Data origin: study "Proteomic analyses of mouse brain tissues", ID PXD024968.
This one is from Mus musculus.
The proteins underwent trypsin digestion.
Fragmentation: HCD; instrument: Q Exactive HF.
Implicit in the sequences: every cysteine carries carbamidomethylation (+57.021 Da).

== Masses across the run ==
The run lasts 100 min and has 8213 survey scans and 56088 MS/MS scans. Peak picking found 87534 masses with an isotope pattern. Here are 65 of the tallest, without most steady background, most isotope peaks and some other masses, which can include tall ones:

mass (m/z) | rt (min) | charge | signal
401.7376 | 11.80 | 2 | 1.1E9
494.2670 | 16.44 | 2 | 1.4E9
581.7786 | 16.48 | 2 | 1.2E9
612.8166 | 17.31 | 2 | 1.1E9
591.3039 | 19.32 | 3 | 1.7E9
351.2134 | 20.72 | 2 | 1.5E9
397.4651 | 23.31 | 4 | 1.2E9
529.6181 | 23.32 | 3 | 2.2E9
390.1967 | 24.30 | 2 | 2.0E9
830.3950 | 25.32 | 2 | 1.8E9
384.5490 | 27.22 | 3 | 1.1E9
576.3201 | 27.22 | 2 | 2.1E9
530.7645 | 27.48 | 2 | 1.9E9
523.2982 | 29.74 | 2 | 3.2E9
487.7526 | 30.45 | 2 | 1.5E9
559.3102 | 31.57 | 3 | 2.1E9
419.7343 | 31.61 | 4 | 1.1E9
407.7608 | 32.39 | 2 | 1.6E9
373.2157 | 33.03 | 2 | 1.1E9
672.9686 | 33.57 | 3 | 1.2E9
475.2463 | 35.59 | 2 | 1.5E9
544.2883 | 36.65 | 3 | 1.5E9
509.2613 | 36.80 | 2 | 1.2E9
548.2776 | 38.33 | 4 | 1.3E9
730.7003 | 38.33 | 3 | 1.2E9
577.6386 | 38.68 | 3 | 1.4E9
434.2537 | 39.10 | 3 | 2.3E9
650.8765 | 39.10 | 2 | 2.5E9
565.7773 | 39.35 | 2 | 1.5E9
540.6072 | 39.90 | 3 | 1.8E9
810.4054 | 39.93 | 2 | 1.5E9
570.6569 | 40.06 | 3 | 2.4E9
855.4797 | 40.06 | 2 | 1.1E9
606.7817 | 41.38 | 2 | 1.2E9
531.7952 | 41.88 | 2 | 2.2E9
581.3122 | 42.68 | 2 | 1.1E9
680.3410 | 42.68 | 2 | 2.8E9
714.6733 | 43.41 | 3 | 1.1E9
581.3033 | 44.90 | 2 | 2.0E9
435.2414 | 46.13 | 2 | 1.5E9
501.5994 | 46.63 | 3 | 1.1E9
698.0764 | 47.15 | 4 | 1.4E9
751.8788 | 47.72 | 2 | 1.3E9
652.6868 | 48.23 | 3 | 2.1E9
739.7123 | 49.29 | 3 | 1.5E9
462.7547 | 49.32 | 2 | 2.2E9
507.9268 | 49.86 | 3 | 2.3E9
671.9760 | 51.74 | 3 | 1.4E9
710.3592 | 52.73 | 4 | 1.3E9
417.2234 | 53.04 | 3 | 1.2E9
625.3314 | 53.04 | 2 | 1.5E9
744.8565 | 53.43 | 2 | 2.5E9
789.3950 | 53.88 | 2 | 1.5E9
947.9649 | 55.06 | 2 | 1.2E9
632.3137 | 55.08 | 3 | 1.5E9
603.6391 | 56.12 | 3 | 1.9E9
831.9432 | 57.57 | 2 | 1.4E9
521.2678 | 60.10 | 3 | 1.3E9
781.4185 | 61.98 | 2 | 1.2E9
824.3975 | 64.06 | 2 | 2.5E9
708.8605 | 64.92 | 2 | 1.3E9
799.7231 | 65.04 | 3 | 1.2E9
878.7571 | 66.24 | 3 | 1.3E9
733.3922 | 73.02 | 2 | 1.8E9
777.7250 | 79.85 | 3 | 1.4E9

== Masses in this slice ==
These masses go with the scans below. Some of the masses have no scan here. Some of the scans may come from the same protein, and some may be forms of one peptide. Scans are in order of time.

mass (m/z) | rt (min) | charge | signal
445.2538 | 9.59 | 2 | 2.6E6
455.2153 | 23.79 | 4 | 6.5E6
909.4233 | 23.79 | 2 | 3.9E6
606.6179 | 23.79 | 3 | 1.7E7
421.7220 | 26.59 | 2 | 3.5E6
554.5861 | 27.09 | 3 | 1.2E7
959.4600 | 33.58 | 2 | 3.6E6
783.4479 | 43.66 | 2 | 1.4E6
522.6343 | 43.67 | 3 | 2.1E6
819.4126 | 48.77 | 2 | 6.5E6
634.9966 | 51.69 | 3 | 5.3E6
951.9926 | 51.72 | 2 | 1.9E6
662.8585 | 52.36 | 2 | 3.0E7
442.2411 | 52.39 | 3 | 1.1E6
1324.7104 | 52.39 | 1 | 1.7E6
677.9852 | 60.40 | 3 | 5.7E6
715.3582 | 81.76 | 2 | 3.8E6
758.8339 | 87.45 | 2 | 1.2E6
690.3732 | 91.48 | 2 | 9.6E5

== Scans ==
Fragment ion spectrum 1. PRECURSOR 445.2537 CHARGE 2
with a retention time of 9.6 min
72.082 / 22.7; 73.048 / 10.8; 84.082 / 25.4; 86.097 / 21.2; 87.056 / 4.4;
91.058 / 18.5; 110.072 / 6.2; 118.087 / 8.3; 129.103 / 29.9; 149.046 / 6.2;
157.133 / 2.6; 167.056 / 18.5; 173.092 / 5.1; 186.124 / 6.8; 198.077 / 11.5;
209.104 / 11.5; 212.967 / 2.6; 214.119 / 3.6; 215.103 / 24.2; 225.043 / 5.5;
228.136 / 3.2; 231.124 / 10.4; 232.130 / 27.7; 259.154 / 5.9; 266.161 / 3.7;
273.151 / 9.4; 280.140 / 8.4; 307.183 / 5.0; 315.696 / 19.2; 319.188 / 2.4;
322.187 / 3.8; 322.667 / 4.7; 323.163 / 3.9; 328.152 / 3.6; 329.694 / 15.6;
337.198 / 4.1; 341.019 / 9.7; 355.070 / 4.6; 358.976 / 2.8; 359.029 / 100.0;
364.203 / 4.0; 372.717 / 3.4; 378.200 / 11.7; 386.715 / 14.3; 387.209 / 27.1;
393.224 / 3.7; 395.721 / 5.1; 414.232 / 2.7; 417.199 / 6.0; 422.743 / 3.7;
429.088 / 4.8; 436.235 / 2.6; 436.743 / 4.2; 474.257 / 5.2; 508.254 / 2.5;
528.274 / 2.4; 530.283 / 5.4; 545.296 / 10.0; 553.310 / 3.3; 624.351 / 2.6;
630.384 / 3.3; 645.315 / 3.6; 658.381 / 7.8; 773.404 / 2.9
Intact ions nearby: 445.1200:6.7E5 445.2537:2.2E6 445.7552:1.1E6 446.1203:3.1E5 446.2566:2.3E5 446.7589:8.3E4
First choice: KHAHAINV (99%)
Protein: LIM domain-binding protein 3 (Ldb3, Q9JKS4)
What each peak is:
mz,ion
72.082,immonium V
84.082,immonium K-NH3
86.097,immonium L/I
87.056,immonium N
110.072,immonium H
118.087,y1
214.119,y2-H2O
215.103,y2-NH3
232.130,y2
266.161,b2
273.151,b5²⁺
280.140,internal AHA
319.188,b3-H2O
322.187,internal HAI
329.694,b6²⁺
337.198,b3
378.200,b7-NH3²⁺
386.715,b7²⁺
393.224,internal AHAI
417.199,internal HAHA
436.743,precursor-NH3²⁺
474.257,b4
528.274,b5-NH3
545.296,b5
553.310,y5
624.351,y6
630.384,a6
658.381,b6

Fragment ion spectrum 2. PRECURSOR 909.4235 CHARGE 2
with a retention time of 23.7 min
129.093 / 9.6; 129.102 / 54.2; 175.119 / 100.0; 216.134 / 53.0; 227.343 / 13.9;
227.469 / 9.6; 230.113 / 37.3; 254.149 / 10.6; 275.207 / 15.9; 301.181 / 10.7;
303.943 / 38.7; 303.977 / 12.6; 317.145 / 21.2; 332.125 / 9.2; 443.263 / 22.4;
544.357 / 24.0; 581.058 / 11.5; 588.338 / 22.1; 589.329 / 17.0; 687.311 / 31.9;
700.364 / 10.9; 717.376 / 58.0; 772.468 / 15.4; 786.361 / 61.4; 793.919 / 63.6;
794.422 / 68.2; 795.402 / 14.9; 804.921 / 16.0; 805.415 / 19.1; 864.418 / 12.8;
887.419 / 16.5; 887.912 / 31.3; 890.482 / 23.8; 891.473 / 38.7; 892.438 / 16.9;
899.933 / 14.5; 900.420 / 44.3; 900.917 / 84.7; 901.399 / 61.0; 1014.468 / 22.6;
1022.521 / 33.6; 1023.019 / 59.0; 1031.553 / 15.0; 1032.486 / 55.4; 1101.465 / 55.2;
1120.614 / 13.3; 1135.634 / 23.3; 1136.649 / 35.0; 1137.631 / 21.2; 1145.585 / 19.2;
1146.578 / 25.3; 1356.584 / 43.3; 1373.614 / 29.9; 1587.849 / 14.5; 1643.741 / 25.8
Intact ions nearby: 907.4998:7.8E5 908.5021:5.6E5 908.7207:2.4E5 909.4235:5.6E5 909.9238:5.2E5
First choice: TQSKPEDEADEWARR (99%)
Protein: LIM domain-binding protein 3 (Ldb3, Q9JKS4)
What each peak is:
mz,ion
175.119,y1
216.134,internal SK
230.113,b2
317.145,b3
588.338,y4
687.311,y11²⁺
717.376,y5
786.361,b7
900.420,precursor-H2O²⁺
900.917,precursor-NH3²⁺
1014.468,y8-H2O
1032.486,y8
1101.465,b10
1356.584,y11-NH3
1373.614,y11
1643.741,b14

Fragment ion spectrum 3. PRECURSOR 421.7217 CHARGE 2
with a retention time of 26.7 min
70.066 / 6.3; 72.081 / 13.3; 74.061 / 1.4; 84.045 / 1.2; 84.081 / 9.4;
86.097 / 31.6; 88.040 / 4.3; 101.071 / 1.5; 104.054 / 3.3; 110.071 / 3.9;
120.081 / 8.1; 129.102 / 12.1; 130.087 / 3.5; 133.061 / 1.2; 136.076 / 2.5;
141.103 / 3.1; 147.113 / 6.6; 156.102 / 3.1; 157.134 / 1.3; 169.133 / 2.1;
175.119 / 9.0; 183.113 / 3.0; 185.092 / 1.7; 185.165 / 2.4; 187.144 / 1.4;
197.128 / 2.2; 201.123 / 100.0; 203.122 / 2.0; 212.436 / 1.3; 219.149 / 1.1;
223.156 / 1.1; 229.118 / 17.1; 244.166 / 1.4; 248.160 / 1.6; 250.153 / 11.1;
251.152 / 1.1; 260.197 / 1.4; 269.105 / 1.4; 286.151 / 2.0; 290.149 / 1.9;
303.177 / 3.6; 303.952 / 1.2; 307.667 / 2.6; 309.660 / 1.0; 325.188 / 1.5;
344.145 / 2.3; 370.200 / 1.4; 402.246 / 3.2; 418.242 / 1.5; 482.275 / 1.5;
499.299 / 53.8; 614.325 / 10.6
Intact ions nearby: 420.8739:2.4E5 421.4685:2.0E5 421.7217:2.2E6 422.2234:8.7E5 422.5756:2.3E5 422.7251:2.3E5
First choice: DIDPVQR (99%)
Protein: Phosphorylase b kinase regulatory subunit beta (Phkb, Q7TSH2)
What each peak is:
mz,ion
70.066,immonium P
72.081,immonium V
84.045,immonium Q-NH3
86.097,immonium L/I
88.040,a1
101.071,immonium Q
169.133,internal PV-CO
175.119,y1
197.128,internal PV
201.123,a2
229.118,b2
250.153,y4²⁺
286.151,y2-NH3
303.177,y2
307.667,y5²⁺
325.188,internal PVQ
344.145,b3
402.246,y3
482.275,y4-NH3
499.299,y4
614.325,y5

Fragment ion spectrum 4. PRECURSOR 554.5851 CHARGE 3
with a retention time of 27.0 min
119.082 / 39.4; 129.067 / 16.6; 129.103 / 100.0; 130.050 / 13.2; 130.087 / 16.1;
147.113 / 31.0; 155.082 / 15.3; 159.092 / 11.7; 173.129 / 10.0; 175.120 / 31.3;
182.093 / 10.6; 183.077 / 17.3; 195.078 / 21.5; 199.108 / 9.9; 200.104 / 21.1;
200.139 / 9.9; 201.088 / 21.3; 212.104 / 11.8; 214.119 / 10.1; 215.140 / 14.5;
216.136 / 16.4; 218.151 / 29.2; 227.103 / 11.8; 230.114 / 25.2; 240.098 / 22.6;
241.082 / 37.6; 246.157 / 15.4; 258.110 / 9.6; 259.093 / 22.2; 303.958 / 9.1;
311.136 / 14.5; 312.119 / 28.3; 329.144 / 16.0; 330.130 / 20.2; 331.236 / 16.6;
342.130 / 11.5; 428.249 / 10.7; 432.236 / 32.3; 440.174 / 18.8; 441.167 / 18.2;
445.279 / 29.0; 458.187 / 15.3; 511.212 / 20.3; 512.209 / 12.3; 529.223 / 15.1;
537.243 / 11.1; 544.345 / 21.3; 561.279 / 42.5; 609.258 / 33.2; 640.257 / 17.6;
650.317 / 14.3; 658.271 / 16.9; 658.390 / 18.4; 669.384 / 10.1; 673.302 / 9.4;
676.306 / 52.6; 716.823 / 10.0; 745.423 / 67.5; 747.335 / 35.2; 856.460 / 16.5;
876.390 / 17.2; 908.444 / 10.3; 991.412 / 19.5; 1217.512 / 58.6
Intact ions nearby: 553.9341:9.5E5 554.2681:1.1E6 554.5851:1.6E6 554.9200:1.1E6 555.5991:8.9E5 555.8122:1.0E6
Against scan 2, this peptide measures about 156.10 Da lighter. Shared peaks include scan 2's b2 and y1. Moved by the same mass, divided by the ion's charge: that scan's y4 to 432.236 (y3 here), y5 to 561.279 (y4 here), y8 to 876.390 (y7 here), y11 to 1217.512 (y10 here), y11²⁺ to 609.258 (y10²⁺ here).
First choice: TQSKPEDEADEWAR (99%)
Protein: LIM domain-binding protein 3 (Ldb3, Q9JKS4)
What each peak is:
mz,ion
159.092,immonium W
175.120,y1
212.104,b2-H2O
214.119,b4-H2O²⁺
230.114,b2
246.157,y2
342.130,internal PED
432.236,y3
561.279,y4
609.258,y10²⁺
673.302,y11²⁺
676.306,y5
716.823,y12²⁺
876.390,y7
991.412,y8
1217.512,y10
Likely interfering peptide: QAEEAEEQSNVNLAK (3+, m/z 553.93): y1 147.113, b2 200.104, y2 218.151, b3 329.144, y3 331.236, y4 445.279, b4 458.187, b5 529.223, y5 544.345, b6 658.271, y6 658.390, y7 745.423

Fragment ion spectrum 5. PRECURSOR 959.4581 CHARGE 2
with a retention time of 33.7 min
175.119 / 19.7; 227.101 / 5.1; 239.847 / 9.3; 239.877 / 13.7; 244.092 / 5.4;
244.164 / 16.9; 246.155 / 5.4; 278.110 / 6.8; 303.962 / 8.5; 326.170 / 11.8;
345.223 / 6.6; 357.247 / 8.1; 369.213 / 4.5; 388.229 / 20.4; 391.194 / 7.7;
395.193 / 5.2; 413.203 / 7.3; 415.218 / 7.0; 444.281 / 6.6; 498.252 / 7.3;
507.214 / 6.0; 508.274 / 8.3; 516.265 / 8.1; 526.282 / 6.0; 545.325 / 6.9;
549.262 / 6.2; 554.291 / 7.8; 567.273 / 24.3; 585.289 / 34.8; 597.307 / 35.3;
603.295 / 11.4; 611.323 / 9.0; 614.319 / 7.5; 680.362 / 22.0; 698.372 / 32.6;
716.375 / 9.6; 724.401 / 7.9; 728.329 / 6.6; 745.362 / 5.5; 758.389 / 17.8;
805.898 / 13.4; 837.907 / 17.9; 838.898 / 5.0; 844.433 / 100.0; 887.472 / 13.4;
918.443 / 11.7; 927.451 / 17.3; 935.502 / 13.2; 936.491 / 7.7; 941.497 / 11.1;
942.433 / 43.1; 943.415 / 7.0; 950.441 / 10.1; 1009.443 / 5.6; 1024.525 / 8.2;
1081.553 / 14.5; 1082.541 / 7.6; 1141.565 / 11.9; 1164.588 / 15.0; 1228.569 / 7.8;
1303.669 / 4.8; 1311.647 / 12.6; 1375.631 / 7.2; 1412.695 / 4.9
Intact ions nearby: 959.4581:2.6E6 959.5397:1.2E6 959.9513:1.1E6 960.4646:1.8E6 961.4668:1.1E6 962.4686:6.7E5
First choice: ENPTTFM(+15.99)GHYLHEVAR (90%)
Protein: Albumin (Alb, P07724)
What each peak is:
mz,ion
175.119,y1
244.092,b2
246.155,y2
345.223,y3
507.214,b9-H2O²⁺
611.323,y5
724.401,y6
837.907,y14²⁺
887.472,y7
927.451,precursor-CH4SO²⁺
950.441,precursor-H2O²⁺
1024.525,y8
1081.553,y9
1164.588,y10-CH4SO
1228.569,y10
1311.647,y11-CH4SO
1375.631,y11
1412.695,y12-CH4SO

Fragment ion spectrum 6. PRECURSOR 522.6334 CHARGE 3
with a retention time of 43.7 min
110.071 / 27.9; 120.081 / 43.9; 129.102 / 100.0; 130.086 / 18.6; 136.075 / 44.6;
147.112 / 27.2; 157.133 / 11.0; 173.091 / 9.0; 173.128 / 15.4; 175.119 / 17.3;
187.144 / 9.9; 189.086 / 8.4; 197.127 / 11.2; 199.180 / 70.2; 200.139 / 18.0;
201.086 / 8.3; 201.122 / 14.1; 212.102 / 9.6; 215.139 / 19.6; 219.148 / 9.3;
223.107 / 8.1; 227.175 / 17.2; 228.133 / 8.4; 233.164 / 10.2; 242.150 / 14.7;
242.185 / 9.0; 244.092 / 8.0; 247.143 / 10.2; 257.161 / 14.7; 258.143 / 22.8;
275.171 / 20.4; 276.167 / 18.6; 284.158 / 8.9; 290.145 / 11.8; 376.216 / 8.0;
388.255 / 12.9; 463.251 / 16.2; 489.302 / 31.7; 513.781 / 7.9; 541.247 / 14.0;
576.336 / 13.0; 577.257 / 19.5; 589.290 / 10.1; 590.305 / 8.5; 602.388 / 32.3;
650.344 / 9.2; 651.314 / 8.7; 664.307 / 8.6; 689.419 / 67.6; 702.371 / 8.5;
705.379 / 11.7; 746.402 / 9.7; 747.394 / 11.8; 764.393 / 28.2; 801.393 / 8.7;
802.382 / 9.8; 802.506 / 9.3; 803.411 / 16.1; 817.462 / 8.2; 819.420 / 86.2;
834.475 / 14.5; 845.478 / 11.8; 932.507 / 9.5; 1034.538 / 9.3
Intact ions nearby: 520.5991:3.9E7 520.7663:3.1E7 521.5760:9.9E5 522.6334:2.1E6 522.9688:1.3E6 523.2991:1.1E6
First choice: IKSASYNLSLTLQK (99%)
Protein: LIM domain-binding protein 3 (Ldb3, Q9JKS4)
What each peak is:
mz,ion
129.102,y1-H2O
130.086,y1-NH3
136.075,immonium Y
147.112,y1
242.185,b2
257.161,y2-H2O
258.143,y2-NH3
275.171,y2
388.255,y3
489.302,y4
602.388,y5
650.344,b6
689.419,y6
764.393,b7
802.506,y7

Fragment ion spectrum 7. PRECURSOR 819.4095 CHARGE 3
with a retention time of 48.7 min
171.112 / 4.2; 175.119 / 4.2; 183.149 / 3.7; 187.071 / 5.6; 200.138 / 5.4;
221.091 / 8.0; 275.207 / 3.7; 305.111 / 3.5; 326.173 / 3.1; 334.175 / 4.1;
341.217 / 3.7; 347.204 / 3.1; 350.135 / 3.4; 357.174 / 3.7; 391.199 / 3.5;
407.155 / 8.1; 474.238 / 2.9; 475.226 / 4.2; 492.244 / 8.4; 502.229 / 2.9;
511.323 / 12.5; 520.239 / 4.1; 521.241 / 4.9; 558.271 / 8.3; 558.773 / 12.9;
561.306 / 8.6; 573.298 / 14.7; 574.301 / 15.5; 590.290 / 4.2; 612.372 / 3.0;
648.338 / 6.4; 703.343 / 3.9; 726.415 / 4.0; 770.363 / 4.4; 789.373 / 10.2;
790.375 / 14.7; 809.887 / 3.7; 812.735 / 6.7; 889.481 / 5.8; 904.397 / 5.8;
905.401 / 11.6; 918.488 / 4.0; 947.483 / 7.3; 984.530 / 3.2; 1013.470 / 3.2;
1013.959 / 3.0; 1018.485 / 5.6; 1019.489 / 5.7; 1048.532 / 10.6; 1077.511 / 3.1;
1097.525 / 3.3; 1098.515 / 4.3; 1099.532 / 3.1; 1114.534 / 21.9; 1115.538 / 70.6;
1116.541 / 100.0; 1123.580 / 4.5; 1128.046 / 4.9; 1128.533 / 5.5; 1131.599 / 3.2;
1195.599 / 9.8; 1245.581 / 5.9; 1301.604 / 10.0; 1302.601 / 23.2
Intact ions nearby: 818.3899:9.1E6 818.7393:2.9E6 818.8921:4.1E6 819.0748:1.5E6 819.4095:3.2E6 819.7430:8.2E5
First choice: LKEIEKQDDMTSFYNTPPLGK isolated at M+2 (80%); or LKEIEKQ(+0.98)DDMTSFYNTPPLGK isolated at M+1 (5%); or none of these (15%)
Protein: Phosphorylase b kinase regulatory subunit beta (Phkb, Q7TSH2)
What each peak is (top candidate):
mz,ion
511.323,y5
612.372,y6
726.415,y7
812.735,precursor-H2O³⁺
889.481,y8
984.530,b8
1098.515,y19-NH3²⁺
1123.580,y10

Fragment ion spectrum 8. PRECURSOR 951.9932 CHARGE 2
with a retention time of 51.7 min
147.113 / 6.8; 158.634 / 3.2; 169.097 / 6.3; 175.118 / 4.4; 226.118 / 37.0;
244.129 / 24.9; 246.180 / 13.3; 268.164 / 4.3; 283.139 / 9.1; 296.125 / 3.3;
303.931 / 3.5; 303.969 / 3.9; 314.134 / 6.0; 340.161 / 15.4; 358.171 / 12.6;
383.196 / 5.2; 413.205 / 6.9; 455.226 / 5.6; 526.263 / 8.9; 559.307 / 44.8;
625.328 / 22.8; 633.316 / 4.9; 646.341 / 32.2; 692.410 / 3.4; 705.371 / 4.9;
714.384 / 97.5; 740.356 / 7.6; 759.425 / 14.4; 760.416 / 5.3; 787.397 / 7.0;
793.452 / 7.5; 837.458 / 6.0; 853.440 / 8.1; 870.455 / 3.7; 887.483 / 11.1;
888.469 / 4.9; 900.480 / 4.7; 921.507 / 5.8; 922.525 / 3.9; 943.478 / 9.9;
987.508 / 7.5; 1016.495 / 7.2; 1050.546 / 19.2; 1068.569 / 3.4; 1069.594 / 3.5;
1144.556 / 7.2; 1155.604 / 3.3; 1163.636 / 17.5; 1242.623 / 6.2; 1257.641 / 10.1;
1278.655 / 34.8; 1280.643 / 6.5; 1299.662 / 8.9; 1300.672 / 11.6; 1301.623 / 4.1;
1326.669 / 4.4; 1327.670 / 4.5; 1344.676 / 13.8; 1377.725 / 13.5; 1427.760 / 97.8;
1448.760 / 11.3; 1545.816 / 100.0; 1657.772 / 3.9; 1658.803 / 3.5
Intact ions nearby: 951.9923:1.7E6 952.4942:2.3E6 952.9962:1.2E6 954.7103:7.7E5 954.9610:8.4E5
First choice: GGDKPAVDLYQLSPSEVK (99%)
Protein: Phosphorylase b kinase regulatory subunit beta (Phkb, Q7TSH2)
What each peak is:
mz,ion
147.113,y1
169.097,internal PA
244.129,internal DK
246.180,y2
268.164,internal PAV
296.125,internal PSE-H2O
314.134,internal PSE
340.161,b4-H2O
358.171,b4
413.205,internal PSEV
455.226,b5
526.263,b6
559.307,y5
625.328,b7
646.341,y6
740.356,b8
759.425,y7
837.458,y15²⁺
853.440,b9
870.455,y8-NH3
887.483,y8
943.478,precursor-NH3²⁺
1016.495,b10
1050.546,y9
1144.556,b11
1163.636,y10
1257.641,b12
1278.655,y11
1326.669,b13-H2O
1327.670,b13-H2O isotope
1344.676,b13
1377.725,y12
1448.760,y13
1545.816,y14

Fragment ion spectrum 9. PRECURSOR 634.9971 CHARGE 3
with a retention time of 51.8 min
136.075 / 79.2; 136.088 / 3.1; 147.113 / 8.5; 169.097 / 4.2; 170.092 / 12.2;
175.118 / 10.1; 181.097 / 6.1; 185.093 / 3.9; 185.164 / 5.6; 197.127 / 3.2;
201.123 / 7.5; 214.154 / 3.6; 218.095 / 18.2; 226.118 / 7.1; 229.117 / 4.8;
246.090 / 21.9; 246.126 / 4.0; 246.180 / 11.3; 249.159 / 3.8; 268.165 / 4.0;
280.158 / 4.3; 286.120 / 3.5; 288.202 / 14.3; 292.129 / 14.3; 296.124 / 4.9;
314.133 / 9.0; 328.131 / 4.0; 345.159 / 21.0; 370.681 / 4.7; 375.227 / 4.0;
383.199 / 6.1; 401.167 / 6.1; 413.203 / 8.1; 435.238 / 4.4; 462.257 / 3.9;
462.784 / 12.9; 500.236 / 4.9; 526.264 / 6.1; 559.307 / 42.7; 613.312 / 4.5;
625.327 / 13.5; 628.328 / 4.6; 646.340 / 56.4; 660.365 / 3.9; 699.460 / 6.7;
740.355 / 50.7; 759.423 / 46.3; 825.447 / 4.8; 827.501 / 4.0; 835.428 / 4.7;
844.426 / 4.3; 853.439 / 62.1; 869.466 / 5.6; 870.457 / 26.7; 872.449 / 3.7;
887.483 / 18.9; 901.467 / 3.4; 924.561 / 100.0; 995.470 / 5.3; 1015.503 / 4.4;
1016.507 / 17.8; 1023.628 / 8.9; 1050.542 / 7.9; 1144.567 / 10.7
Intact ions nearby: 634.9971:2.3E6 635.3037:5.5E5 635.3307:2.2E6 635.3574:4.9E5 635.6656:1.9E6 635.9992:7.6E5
The same neutral mass as scan 8, in a different charge state and at about the same time. Shared peaks include scan 8's b11, y1, y2, y5, y6, y7, y8 and y9.
First choice: GGDKPAVDLYQLSPSEVK (99%)
Protein: Phosphorylase b kinase regulatory subunit beta (Phkb, Q7TSH2)
What each peak is:
mz,ion
136.075,immonium Y
147.113,y1
169.097,internal PA
185.093,internal SP
201.123,internal LS
229.117,internal DL
246.180,y2
268.165,internal PAV
280.158,y5²⁺
292.129,internal YQ
296.124,internal PSE-H2O
314.133,internal PSE
370.681,b8²⁺
375.227,y3
401.167,internal SPSE
413.203,internal PSEV
435.238,y8-H2O²⁺
462.257,y4
500.236,b10-NH3²⁺
526.264,b6
559.307,y5
625.327,b7
628.328,y6-H2O
646.340,y6
740.355,b8
759.423,y7
825.447,a9
835.428,b9-H2O
853.439,b9
869.466,y8-H2O
870.457,y8-NH3
887.483,y8
1016.507,b10
1050.542,y9
1144.567,b11

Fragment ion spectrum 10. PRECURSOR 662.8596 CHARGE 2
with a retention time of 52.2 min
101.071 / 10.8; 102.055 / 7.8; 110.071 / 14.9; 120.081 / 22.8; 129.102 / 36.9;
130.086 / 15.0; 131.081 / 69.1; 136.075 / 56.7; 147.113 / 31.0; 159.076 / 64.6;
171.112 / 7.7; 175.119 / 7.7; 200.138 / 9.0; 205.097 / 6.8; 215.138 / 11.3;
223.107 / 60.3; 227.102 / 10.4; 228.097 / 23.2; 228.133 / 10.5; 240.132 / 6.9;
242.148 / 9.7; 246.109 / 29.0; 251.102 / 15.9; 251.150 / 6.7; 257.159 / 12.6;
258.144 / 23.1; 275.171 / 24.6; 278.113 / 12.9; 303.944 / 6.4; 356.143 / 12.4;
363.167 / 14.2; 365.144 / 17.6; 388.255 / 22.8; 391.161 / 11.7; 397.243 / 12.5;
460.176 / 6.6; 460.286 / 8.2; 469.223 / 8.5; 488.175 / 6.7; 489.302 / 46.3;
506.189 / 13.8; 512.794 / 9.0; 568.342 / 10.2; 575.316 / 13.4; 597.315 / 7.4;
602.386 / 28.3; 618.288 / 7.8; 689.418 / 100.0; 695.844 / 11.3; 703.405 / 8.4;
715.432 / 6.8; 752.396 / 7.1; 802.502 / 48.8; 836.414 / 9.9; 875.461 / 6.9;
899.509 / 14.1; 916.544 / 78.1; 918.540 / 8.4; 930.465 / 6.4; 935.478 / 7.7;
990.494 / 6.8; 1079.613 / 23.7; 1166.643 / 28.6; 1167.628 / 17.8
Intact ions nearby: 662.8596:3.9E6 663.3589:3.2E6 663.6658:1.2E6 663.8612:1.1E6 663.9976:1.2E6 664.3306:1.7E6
Against scan 6, this peptide measures about 241.17 Da lighter. The peaks in common include scan 6's y1, y2, y3, y4, y5, y6 and y7.
First choice: SASYNLSLTLQK (99%)
Protein: LIM domain-binding protein 3 (Ldb3, Q9JKS4)
What each peak is:
mz,ion
101.071,immonium Q
129.102,y1-H2O
130.086,y1-NH3
131.081,a2
136.075,immonium Y
147.113,y1
159.076,b2
200.138,internal NL-CO
215.138,internal LT
223.107,internal SY-CO
228.097,b3-H2O
228.133,internal NL
242.148,internal LQ
246.109,b3
251.102,internal SY
257.159,y2-H2O
258.144,y2-NH3
275.171,y2
278.113,internal YN
365.144,internal SYN
388.255,y3
391.161,b4-H2O
489.302,y4
506.189,b5-NH3
575.316,y10-NH3²⁺
602.386,y5
618.288,b6-H2O
689.418,y6
802.502,y7
836.414,b8
916.544,y8
1079.613,y9
1166.643,y10

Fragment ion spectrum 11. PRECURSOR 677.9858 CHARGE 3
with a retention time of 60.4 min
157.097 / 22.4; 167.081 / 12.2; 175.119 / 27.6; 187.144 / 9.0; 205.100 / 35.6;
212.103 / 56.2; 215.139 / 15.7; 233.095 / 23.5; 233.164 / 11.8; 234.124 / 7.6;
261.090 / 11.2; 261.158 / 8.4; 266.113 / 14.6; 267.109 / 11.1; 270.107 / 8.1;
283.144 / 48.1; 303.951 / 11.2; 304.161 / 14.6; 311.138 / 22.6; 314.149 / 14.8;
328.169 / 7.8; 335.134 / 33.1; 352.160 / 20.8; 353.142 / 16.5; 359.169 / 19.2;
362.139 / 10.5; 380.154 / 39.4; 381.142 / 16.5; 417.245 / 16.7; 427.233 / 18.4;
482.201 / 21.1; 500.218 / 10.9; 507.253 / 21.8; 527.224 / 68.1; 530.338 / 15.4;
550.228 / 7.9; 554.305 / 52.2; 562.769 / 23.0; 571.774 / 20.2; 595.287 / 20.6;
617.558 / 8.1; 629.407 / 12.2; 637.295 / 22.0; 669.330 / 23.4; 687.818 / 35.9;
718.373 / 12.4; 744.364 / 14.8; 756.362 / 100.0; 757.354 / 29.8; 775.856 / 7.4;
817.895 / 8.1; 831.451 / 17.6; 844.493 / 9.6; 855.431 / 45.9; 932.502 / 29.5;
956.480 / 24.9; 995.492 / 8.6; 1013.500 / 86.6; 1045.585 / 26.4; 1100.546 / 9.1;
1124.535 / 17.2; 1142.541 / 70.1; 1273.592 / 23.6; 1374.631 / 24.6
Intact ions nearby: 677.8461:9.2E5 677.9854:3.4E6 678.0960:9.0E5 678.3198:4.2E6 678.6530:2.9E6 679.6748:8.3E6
First choice: EGPNFITMEGTVSDHIER (99%)
Protein: Phosphorylase b kinase regulatory subunit beta (Phkb, Q7TSH2)
What each peak is:
mz,ion
175.119,y1
187.144,internal IT-CO
205.100,internal TM-CO
212.103,internal PN
215.139,internal IT
233.095,internal TM
233.164,internal FI-CO
261.090,internal ME
261.158,internal FI
266.113,b3-H2O
304.161,y2
359.169,internal PNF
362.139,internal TME
380.154,b4-H2O
381.142,b4-NH3
417.245,y3
507.253,y9²⁺
527.224,b5-H2O
554.305,y4
562.769,y10-H2O²⁺
571.774,y10²⁺
637.295,y11²⁺
669.330,y5
687.818,y12²⁺
744.364,y13²⁺
756.362,y6
817.895,y14²⁺
855.431,y7
956.480,y8
995.492,y9-H2O
1013.500,y9
1124.535,y10-H2O
1142.541,y10
1273.592,y11
1374.631,y12

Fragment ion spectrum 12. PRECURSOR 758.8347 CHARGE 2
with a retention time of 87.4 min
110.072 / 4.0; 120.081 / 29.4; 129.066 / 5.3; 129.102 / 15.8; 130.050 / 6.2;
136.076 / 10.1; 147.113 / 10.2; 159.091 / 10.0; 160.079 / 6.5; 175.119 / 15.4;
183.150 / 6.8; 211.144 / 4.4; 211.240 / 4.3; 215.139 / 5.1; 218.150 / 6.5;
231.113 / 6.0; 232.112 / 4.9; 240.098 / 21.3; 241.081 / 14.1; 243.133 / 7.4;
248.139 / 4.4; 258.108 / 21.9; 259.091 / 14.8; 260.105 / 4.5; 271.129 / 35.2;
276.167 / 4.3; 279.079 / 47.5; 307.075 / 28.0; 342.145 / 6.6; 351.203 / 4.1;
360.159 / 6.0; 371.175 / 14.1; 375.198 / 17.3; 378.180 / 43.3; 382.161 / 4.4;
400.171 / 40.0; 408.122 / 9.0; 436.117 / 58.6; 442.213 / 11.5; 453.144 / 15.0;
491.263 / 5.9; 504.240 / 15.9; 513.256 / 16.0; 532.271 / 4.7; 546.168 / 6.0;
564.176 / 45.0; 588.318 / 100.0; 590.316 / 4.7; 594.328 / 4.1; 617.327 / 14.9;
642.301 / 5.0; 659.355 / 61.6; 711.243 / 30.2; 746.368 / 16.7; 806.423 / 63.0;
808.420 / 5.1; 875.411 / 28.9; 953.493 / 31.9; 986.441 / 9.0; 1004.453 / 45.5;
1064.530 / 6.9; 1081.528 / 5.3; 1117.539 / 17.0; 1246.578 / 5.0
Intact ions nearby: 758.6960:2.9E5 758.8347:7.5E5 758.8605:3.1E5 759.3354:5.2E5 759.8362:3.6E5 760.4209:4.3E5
First choice: CYEQ(-17.03)FFAPICAK (65%); or none of these (35%)
Protein: LIM domain-binding protein 3 (Ldb3, Q9JKS4), if the peptide is right
What each peak is:
mz,ion
120.081,immonium F
129.102,y1-H2O
136.076,immonium Y
147.113,y1
183.150,internal PI-CO
211.144,internal PI
218.150,y2
241.081,internal EQ(-17.03)
371.175,internal PIC
378.180,y3
442.213,internal APIC
453.144,b3
491.263,y4
546.168,b4-H2O
564.176,b4
588.318,y5
659.355,y6
711.243,b5
806.423,y7
953.493,y8
1064.530,y9

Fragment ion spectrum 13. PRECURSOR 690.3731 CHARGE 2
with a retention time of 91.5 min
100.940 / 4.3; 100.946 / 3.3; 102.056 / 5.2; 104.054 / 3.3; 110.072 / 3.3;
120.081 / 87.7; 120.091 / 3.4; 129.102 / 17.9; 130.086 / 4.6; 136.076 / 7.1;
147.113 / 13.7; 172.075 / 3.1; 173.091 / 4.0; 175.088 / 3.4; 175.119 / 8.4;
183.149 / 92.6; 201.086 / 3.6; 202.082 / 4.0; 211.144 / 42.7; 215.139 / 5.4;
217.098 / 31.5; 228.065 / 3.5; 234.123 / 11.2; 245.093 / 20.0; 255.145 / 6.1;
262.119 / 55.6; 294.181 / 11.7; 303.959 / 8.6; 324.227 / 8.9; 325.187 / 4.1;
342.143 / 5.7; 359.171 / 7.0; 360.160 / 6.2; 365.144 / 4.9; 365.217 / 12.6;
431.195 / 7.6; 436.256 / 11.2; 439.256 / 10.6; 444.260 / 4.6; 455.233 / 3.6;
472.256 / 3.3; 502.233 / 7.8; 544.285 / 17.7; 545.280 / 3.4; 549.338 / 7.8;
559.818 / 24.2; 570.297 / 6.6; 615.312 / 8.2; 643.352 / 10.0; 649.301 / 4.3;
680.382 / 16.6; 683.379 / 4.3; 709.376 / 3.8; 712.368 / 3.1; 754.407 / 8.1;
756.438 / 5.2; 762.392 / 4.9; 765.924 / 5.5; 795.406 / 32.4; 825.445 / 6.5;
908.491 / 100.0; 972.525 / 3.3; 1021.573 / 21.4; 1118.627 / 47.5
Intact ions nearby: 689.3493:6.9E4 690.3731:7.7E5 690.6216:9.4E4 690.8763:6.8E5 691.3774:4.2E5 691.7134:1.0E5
First choice: FNPILDMLAAFK (99%)
Protein: Phosphorylase b kinase regulatory subunit beta (Phkb, Q7TSH2)
What each peak is:
mz,ion
104.054,immonium M
120.081,immonium F
129.102,y1-H2O
130.086,y1-NH3
147.113,y1
183.149,internal PI-CO
211.144,internal PI
234.123,a2
245.093,b2-NH3
262.119,b2
294.181,y2
324.227,internal PIL
325.187,internal NPI
342.143,b3-NH3
359.171,b3
360.160,internal LDM
365.217,y3
431.195,internal DMLA
436.256,y4
439.256,internal PILD
444.260,a4
455.233,b4-NH3
472.256,b4
549.338,y5
559.818,y10²⁺
570.297,internal PILDM
680.382,y6
683.379,internal PILDML
795.406,y7
908.491,y8
1021.573,y9
1118.627,y10

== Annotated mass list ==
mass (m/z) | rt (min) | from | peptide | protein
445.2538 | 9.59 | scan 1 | KHAHAINV | Ldb3
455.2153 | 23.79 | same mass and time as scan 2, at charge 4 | TQSKPEDEADEWARR | Ldb3
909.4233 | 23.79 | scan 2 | TQSKPEDEADEWARR | Ldb3
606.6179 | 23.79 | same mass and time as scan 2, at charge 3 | TQSKPEDEADEWARR | Ldb3
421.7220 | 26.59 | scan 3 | DIDPVQR | Phkb
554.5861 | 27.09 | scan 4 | TQSKPEDEADEWAR | Ldb3
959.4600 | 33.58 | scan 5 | ENPTTFM(+15.99)GHYLHEVAR | Alb
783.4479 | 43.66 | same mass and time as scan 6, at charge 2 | IKSASYNLSLTLQK | Ldb3
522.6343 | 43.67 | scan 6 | IKSASYNLSLTLQK | Ldb3
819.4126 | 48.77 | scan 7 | LKEIEKQDDMTSFYNTPPLGK isolated at M+2 (uncertain) | Phkb
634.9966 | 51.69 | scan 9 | GGDKPAVDLYQLSPSEVK | Phkb
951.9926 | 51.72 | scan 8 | GGDKPAVDLYQLSPSEVK | Phkb
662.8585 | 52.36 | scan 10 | SASYNLSLTLQK | Ldb3
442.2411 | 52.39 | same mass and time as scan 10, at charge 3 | SASYNLSLTLQK | Ldb3
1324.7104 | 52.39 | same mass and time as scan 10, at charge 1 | SASYNLSLTLQK | Ldb3
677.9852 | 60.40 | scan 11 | EGPNFITMEGTVSDHIER | Phkb
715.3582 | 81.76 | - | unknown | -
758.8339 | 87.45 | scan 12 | CYEQ(-17.03)FFAPICAK (uncertain) | Ldb3, if the peptide is right
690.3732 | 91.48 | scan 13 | FNPILDMLAAFK | Phkb

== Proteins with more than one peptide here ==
- Scans 1, 2, 4, 6 and 10: 5 peptides of LIM domain-binding protein 3 (Ldb3, Q9JKS4). These scans cover residues 69-82, 249-263 and 716-723 of its 723 residues. Scan 12 may belong here too.
- Scans 3, 7, 8, 9, 11 and 13: 5 peptides of Phosphorylase b kinase regulatory subunit beta (Phkb, Q7TSH2). These scans cover residues 455-461, 623-634, 743-760, 883-900 and 1034-1054 of its 1085 residues.